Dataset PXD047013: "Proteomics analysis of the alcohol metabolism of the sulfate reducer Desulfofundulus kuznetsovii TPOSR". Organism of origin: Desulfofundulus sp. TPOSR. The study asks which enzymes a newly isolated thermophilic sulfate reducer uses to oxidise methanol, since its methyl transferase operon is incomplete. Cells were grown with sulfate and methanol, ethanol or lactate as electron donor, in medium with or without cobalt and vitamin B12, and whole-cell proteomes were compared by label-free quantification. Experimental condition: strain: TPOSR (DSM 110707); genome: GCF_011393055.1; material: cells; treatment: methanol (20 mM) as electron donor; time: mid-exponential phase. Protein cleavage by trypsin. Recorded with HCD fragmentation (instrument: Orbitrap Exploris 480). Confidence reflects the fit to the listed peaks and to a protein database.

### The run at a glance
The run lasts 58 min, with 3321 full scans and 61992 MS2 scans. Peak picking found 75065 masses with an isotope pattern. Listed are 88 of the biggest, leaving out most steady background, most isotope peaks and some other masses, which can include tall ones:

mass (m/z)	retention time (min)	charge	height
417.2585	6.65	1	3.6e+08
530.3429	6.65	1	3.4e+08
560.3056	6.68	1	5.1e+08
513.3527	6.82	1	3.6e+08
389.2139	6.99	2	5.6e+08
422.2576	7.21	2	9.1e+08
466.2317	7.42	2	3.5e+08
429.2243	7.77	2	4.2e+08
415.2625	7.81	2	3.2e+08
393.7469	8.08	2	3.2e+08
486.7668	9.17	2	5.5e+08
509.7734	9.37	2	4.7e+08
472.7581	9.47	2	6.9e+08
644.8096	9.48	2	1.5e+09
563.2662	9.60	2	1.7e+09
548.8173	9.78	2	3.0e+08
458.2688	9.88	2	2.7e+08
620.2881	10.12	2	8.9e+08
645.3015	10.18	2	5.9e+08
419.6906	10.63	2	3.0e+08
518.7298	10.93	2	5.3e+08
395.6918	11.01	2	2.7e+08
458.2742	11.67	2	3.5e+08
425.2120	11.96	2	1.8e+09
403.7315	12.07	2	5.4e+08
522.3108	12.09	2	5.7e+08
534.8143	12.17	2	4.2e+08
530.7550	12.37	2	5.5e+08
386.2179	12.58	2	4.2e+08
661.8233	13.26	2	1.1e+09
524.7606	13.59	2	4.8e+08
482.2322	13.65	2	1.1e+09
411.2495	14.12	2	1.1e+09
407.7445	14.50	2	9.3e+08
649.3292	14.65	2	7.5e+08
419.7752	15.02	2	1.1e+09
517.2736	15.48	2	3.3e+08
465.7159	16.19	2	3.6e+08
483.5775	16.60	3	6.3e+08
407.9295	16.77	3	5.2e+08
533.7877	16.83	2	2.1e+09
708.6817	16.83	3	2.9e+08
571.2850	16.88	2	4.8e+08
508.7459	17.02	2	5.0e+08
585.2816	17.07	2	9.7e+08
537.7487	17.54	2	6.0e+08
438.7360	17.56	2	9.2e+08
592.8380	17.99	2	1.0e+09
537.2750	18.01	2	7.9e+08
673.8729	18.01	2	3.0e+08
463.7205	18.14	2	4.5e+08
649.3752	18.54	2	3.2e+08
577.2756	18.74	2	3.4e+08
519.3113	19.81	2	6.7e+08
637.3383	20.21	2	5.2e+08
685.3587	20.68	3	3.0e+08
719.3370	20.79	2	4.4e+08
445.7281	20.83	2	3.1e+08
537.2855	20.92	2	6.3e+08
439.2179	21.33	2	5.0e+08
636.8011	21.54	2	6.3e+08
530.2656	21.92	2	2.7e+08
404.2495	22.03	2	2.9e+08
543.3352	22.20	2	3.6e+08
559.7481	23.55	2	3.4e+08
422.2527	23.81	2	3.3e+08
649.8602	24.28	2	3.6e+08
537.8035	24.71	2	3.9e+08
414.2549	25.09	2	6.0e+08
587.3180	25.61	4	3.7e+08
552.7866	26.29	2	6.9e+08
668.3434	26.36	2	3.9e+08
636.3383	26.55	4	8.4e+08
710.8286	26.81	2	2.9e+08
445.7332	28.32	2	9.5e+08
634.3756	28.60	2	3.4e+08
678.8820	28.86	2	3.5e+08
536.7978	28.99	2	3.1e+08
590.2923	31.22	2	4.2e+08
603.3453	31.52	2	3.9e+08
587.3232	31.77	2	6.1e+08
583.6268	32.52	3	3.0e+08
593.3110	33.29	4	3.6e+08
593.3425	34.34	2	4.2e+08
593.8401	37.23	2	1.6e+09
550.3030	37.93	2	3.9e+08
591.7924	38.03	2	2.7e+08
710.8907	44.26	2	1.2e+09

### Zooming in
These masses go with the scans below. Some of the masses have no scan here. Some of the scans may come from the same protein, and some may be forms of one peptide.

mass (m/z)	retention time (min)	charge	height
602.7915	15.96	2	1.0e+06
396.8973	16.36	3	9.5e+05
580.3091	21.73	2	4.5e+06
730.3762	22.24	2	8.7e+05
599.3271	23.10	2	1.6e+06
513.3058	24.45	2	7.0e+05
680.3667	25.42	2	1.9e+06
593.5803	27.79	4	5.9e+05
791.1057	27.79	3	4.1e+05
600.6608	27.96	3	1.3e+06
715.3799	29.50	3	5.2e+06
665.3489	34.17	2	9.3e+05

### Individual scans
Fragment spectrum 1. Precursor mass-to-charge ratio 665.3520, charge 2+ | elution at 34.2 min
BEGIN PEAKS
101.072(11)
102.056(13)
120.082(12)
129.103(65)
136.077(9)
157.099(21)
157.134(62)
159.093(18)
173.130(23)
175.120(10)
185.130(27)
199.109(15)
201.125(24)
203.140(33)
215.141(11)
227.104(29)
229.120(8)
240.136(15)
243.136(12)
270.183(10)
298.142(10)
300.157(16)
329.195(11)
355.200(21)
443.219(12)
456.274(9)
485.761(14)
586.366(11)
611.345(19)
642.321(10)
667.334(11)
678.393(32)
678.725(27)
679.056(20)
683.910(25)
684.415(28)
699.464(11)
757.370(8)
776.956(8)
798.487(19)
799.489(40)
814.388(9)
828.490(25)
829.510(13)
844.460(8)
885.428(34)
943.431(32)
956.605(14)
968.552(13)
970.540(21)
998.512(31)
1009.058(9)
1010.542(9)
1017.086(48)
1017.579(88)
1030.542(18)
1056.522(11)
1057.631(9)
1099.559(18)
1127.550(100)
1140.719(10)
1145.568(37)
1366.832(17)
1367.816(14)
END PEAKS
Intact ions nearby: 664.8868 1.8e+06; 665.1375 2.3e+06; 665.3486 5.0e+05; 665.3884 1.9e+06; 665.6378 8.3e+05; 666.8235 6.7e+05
Peaks accounted for:
203.140  y2 +LA
844.460  y7
1030.542  y8 +W
1145.568  y9 +D
185.130  b2 +AL
300.157  b3 +D
757.370  b6 +WDR
885.428  b7 +Q
443.219  b7++
998.512  b8 +I
1127.550  b9 +E
157.134  a2
1099.559  a9
101.072  imm Q
102.056  imm E
159.093  imm W
Ranked matches:
1. ALDWDRQIELA - strong

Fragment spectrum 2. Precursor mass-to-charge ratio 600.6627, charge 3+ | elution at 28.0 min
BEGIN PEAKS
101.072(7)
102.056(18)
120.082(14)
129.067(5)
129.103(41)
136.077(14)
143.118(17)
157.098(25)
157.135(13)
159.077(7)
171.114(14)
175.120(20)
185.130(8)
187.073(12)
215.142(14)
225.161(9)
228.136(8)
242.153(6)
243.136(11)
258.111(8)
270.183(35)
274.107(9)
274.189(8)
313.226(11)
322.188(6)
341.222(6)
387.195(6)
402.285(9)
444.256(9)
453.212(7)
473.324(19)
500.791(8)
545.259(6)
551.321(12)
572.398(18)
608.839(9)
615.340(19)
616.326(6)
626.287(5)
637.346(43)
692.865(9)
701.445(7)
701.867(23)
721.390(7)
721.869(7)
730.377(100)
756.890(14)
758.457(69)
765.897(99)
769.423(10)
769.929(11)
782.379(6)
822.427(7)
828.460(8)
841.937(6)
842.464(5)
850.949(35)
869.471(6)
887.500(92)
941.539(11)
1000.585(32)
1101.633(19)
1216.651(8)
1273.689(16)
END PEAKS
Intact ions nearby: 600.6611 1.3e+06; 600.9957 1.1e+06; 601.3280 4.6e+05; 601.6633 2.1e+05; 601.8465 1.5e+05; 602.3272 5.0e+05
Peaks accounted for:
175.120  y1 +R
274.189  y2 +V
402.285  y3 +K
473.324  y4 +A
758.457  y7 +GEV
887.500  y8 +E
444.256  y8++
1000.585  y9 +I
500.791  y9++
1101.633  y10 +T
551.321  y10++
1216.651  y11 +D
608.839  y11++
1273.689  y12 +G
637.346  y12++
701.867  y13++ +E
730.377  y14++ +G
765.897  y15++ +A
850.949  y17++ +GL
157.098  b2 +VG
270.183  b3 +L
341.222  b4 +A
692.865  y13-H2O++
721.869  y14-NH3++
756.890  y15-H2O++
841.937  y17-H2O++
782.379  b9-H2O
129.103  a2
313.226  a4
101.072  int AG-CO
129.067  int AG
143.118  int GL-CO
157.135  int LA-CO
159.077  int GE-CO
171.114  int GL
185.130  int LA
187.073  int GE
215.142  int TI
242.153  int GLA
243.136  int IE
258.111  int AGE
274.107  int GDT
102.056  imm E
Ranked matches:
1. VGLAGEGDTIEGEVAKVR - strong

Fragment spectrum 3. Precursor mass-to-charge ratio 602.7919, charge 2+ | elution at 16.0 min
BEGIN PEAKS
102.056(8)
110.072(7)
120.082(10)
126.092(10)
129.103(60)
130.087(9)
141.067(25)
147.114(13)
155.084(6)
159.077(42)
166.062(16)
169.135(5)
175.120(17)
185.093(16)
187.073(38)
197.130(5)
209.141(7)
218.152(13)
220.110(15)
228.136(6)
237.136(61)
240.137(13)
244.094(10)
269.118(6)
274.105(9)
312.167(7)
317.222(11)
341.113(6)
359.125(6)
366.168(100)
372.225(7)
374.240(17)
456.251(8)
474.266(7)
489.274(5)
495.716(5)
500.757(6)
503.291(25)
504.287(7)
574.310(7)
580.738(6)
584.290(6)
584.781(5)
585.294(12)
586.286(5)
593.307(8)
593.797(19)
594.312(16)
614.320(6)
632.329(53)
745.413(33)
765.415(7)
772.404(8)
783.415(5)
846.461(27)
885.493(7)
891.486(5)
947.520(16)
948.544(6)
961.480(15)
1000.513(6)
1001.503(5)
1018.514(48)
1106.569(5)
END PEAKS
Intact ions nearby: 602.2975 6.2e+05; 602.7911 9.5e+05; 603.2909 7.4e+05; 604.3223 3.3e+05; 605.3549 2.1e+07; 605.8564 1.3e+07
Peaks accounted for:
147.114  y1 +K
218.152  y2 +A
317.222  y3 +V
503.291  y5 +GE
632.329  y6 +E
745.413  y7 +I
846.461  y8 +T
961.480  y9 +D
1018.514  y10 +G
187.073  b2 +GE
244.094  b3 +G
359.125  b4 +D
129.103  y1-H2O
130.087  y1-NH3
614.320  y6-H2O
500.757  y10-H2O++
341.113  b4-H2O
159.077  a2
274.105  int GDT
102.056  imm E
Ranked matches:
1. GEGDTIEGEVAK - very strong

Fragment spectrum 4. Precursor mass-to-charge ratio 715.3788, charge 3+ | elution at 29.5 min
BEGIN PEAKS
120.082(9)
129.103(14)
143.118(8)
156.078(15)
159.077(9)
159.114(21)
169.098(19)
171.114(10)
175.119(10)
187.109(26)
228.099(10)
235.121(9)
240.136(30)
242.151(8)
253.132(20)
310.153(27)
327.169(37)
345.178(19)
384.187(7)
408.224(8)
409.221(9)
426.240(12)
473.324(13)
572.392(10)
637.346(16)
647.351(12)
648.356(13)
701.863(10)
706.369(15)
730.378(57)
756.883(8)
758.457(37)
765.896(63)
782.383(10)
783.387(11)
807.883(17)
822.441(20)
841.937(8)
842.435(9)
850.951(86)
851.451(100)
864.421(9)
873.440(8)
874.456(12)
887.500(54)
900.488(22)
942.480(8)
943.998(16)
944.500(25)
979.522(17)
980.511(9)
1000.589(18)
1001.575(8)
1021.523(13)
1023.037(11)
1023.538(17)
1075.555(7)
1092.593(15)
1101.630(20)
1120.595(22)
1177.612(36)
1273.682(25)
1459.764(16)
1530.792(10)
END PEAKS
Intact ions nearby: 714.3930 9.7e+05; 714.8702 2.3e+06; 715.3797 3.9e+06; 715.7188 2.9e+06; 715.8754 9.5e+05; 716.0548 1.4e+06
Compared with scan 2, this peptide measures about 344.15 Da heavier. Shared peaks include that scan's y9, y10, y12, y12++, y13++, y14++, y15++ and y17++.
Peaks accounted for:
175.119  y1 +R
473.324  y4 +AKV
572.392  y5 +V
758.457  y7 +GE
887.500  y8 +E
1000.589  y9 +I
1101.630  y10 +T
1273.682  y12 +GD
637.346  y12++
701.863  y13++ +E
1459.764  y14 +G
730.378  y14++
1530.792  y15 +A
765.896  y15++
822.441  y16++ +L
850.951  y17++ +G
900.488  y18++ +V
943.998  y19++ +S
979.522  y20++ +A
1023.037  y21++ +S
187.109  b2 +VS
345.178  b4 +AS
756.883  y15-H2O++
841.937  y17-H2O++
842.435  y17-NH3++
169.098  b2-H2O
240.136  b3-H2O
327.169  b4-H2O
426.240  b5-H2O
159.114  a2
143.118  int GL-CO
159.077  int SA
171.114  int GL
242.151  int GLA
851.451  y17++ iso1
944.500  y19++ iso1
1023.538  y21++ iso1
Ranked matches:
1. VSASVGLAGEGDTIEGEVAKVR - strong

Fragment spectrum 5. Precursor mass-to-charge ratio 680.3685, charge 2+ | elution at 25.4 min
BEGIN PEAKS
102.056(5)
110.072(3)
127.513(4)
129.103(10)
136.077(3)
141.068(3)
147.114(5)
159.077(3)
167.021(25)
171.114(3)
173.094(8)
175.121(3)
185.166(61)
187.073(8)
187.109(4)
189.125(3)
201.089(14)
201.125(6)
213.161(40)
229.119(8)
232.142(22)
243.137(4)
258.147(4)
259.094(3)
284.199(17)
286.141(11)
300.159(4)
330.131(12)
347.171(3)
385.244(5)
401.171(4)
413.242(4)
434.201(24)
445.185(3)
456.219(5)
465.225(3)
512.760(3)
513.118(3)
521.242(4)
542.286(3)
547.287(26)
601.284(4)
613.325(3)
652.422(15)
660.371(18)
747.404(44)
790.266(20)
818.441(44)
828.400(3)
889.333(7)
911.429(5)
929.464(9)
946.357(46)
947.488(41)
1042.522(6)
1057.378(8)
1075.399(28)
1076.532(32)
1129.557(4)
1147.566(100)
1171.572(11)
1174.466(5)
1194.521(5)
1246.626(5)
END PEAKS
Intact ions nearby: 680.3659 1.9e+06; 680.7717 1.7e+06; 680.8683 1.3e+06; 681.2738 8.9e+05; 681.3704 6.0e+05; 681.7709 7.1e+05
Peaks accounted for:
175.121  y1 +R
232.142  y2 +G
347.171  y3 +D
434.201  y4 +S
547.287  y5 +I
660.371  y6 +L
747.404  y7 +S
818.441  y8 +A
947.488  y9 +E
1076.532  y10 +E
1147.566  y11 +A
1246.626  y12 +V
213.161  b2 +LV
284.199  b3 +A
413.242  b4 +E
542.286  b5 +E
613.325  b6 +A
1129.557  y11-H2O
185.166  a2
385.244  a4
141.068  int AS-H2O
159.077  int AS
171.114  int VA
173.094  int AE-CO
201.089  int AE
201.125  int SL
259.094  int EE
300.159  int VAE
330.131  int AEE
401.171  int AEEA
102.056  imm E
Ranked matches:
1. LVAEEASLISDGR - strong

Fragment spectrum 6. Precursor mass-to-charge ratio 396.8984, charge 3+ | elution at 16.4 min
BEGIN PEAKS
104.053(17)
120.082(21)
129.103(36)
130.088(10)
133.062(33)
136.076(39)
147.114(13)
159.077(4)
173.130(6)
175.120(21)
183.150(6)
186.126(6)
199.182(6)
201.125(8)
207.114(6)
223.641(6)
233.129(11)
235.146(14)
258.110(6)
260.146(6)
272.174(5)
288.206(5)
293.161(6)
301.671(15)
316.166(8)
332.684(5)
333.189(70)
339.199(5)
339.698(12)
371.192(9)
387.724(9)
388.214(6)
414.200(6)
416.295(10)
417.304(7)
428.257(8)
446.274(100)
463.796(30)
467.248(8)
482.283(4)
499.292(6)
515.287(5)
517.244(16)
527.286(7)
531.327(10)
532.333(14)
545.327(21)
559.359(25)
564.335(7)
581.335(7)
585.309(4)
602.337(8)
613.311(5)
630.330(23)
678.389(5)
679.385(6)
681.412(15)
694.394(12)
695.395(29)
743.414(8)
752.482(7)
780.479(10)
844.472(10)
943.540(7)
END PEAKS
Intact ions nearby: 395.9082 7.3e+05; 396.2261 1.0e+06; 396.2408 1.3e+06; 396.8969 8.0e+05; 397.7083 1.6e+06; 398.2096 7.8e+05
Peaks accounted for:
175.120  y1 +R
333.189  y3 +GT
446.274  y4 +I
223.641  y4++
559.359  y5 +I
260.146  b2 +MK
517.244  b4 +QE
630.330  b5 +I
743.414  b6 +I
316.166  y3-NH3
613.311  b5-NH3
602.337  a5
371.192  int QEI
499.292  int KQEI
104.053  imm M
Ranked matches:
1. MKQEIIIGTR - very strong

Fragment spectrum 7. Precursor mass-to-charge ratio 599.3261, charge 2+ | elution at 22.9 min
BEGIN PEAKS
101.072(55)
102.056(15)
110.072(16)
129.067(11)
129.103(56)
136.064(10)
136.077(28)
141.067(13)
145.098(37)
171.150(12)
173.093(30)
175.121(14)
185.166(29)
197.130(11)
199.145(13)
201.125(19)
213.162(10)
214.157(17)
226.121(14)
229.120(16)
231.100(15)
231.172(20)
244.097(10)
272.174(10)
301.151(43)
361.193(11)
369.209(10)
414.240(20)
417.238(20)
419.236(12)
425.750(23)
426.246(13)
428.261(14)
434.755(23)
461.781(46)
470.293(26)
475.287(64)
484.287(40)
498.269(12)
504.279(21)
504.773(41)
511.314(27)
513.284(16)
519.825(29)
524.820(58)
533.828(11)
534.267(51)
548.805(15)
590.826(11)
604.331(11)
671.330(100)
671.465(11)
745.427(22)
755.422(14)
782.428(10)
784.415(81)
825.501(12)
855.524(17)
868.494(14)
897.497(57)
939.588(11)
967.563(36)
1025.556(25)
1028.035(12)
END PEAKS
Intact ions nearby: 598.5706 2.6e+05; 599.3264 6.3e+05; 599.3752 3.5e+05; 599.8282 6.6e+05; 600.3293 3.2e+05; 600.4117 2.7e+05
Peaks accounted for:
231.100  y2 +PD
534.267  y4 +FR
671.330  y5 +H
784.415  y6 +L
897.497  y7 +I
1025.556  y8 +Q
513.284  y8++
548.805  y9++ +A
173.093  b2 +TA
301.151  b3 +Q
414.240  b4 +I
967.563  b8
484.287  b8++
504.279  y8-H2O++
504.773  y8-NH3++
145.098  a2
101.072  imm Q
110.072  imm H
Ranked matches:
1. TAQILHFRPD - weak
2. TAQLLHFRPD - weak
These differ only by I and L, which have the same mass.

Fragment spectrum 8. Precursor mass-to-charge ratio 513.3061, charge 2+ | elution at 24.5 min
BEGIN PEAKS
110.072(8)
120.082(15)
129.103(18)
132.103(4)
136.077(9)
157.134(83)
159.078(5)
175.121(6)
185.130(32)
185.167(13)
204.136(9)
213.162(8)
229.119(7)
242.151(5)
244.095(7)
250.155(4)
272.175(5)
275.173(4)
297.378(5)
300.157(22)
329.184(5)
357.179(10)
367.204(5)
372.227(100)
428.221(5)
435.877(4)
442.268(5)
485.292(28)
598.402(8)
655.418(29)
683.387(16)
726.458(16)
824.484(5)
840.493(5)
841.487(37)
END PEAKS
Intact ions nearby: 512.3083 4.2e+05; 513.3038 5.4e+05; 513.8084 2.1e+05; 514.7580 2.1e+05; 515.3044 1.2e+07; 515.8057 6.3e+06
Peaks accounted for:
204.136  y2 +GK
275.173  y3 +A
372.227  y4 +P
598.402  y6 +LI
655.418  y7 +G
726.458  y8 +A
841.487  y9 +D
185.130  b2 +AL
300.157  b3 +D
428.221  b5 +AG
129.103  y1-H2O
157.134  a2
229.119  int LD
242.151  int AGL
244.095  int DAG
357.179  int LDAG
Ranked matches:
1. ALDAGLIPAGK - very strong

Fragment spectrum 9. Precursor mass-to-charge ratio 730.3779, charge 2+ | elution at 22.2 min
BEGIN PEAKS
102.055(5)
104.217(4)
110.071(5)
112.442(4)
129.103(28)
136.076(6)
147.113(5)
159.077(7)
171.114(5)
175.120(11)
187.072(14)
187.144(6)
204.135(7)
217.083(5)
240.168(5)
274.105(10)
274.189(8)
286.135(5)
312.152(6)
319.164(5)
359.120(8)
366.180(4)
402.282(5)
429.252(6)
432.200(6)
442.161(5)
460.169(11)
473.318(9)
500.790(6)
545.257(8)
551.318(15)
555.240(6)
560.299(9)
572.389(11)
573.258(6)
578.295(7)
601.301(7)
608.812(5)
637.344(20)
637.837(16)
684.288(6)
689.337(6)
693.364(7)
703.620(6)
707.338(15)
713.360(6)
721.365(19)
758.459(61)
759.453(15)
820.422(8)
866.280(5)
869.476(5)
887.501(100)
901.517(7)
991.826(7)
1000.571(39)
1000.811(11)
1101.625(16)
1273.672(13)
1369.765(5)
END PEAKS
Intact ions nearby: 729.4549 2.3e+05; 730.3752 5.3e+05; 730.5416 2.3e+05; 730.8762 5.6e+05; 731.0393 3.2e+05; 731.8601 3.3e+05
Compared with scan 3, the neutral mass is about 255.17 Da heavier. The peaks in common include scan 3's b2 and b4. Moved by the same mass: that scan's y1 to 402.282 (y3 here), y2 to 473.318 (y4 here), y3 to 572.389 (y5 here), y5 to 758.459 (y7 here), y6 to 887.501 (y8 here).
Peaks accounted for:
175.120  y1 +R
274.189  y2 +V
402.282  y3 +K
473.318  y4 +A
572.389  y5 +V
758.459  y7 +GE
887.501  y8 +E
1000.571  y9 +I
500.790  y9++
1101.625  y10 +T
551.318  y10++
1273.672  y12 +GD
637.344  y12++
187.072  b2 +GE
359.120  b4 +GD
460.169  b5 +T
573.258  b6 +I
869.476  y8-H2O
442.161  b5-H2O
555.240  b6-H2O
684.288  b7-H2O
159.077  a2
545.257  a6
721.365  precursor-H2O++
171.114  int VA
217.083  int DT
274.105  int GDT
102.055  imm E
Ranked matches:
1. GEGDTIEGEVAKVR - very strong

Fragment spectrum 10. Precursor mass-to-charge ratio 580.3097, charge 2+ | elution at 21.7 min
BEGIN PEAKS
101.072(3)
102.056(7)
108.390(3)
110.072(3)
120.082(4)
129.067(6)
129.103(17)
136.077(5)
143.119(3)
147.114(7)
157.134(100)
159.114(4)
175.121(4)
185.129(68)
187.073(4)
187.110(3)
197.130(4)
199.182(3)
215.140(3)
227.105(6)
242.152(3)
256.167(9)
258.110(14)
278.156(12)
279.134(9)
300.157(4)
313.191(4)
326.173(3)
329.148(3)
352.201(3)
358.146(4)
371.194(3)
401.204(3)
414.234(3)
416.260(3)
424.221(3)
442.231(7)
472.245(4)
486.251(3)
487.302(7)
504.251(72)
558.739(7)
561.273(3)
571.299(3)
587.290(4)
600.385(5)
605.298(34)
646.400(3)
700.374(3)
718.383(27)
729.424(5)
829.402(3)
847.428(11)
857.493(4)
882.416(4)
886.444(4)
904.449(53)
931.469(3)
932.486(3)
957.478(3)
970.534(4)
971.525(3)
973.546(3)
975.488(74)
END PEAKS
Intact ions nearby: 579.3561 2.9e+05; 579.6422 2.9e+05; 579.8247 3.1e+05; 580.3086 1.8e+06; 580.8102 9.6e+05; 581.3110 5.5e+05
Peaks accounted for:
147.114  y1 +K
278.156  y2 +M
504.251  y4 +PE
605.298  y5 +T
718.383  y6 +I
847.428  y7 +E
424.221  y7++
904.449  y8 +G
975.488  y9 +A
185.129  b2 +AL
256.167  b3 +A
313.191  b4 +G
442.231  b5 +E
129.103  y1-H2O
587.290  y5-H2O
700.374  y6-H2O
886.444  y8-H2O
957.478  y9-H2O
157.134  a2
414.234  a5
571.299  precursor-H2O++
101.072  int AG-CO
129.067  int AG
187.073  int GE
197.130  int IT-H2O
215.140  int IT
227.105  int PE
242.152  int LAG
258.110  int AGE
300.157  int GEI
358.146  int PEM
371.194  int LAGE
401.204  int GEIT
102.056  imm E
Ranked matches:
1. ALAGEITPEMK - very strong

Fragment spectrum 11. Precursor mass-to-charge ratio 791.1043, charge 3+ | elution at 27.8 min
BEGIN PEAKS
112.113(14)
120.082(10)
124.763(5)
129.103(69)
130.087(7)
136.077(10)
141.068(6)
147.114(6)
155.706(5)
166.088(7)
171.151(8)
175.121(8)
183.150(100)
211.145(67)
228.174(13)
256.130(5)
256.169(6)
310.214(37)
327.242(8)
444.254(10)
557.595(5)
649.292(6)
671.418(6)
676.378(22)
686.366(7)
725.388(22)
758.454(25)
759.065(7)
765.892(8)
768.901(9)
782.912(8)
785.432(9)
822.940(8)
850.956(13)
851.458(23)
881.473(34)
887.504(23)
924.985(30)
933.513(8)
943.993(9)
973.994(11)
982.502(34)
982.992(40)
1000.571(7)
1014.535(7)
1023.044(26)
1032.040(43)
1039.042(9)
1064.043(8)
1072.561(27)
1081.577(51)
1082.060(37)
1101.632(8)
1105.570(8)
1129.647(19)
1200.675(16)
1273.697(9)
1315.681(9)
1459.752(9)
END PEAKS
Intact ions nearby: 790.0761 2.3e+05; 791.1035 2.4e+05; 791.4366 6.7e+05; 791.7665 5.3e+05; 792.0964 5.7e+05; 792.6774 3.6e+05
Peaks accounted for:
175.121  y1 +R
887.504  y8
444.254  y8++
1000.571  y9 +I
1101.632  y10 +T
1273.697  y12 +GD
1459.752  y14 +GE
765.892  y15++ +A
850.956  y17++ +GL
943.993  y19++ +SV
1023.044  y21++ +SA
1072.561  y22++ +V
228.174  b2 +VK
327.242  b3 +V
671.418  b7
686.366  b15++
1014.535  y21-NH3++
1064.043  y22-NH3++
211.145  b2-NH3
310.214  b3-NH3
1081.577  b12-NH3
785.432  precursor-NH3+++
851.458  y17++ iso1
Ranked matches:
1. VKVSASVGLAGEGDTIAGEVEKVR - strong

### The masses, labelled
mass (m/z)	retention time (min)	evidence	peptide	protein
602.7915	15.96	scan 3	GEGDTIEGEVAK	Phosphomethylpyrimidine synthase (A0A1M6M6L5)
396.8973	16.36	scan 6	MKQEIIIGTR	hemC
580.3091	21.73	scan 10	ALAGEITPEMK	Phosphomethylpyrimidine synthase (A0A1M6M6L5)
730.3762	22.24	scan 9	GEGDTIEGEVAKVR	Phosphomethylpyrimidine synthase (A0A1M6M6L5)
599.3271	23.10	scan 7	TAQILHFRPD (I or L uncertain)	hemC
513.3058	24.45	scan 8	ALDAGLIPAGK	Pyruvate kinase C-terminal domain-containing protein (A0A1M6EZQ3)
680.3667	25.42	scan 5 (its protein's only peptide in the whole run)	LVAEEASLISDGR	Phage-shock protein (A0A1M6CIX0) (rests on one peptide)
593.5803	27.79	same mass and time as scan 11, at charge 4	VKVSASVGLAGEGDTIAGEVEKVR	a variant or close relative of Phosphomethylpyrimidine synthase (A0A1M6M6L5)
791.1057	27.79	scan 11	VKVSASVGLAGEGDTIAGEVEKVR	a variant or close relative of Phosphomethylpyrimidine synthase (A0A1M6M6L5)
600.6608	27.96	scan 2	VGLAGEGDTIEGEVAKVR	Phosphomethylpyrimidine synthase (A0A1M6M6L5)
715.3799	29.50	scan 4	VSASVGLAGEGDTIEGEVAKVR	Phosphomethylpyrimidine synthase (A0A1M6M6L5)
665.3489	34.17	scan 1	ALDWDRQIELA	Phosphomethylpyrimidine synthase (A0A1M6M6L5)

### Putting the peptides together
- Scans 1, 2, 3, 4, 9, 10 and 11: 7 peptides of Phosphomethylpyrimidine synthase (SAMN02745219_03344, A0A1M6M6L5, Desulfofundulus thermosubterraneus) or of its close relatives.
- Scans 6 and 7: 2 peptides of Porphobilinogen deaminase (hemC, A0A1M6L738, Desulfofundulus thermosubterraneus). These scans cover residues 1-10 and 132-141 of its 312 residues.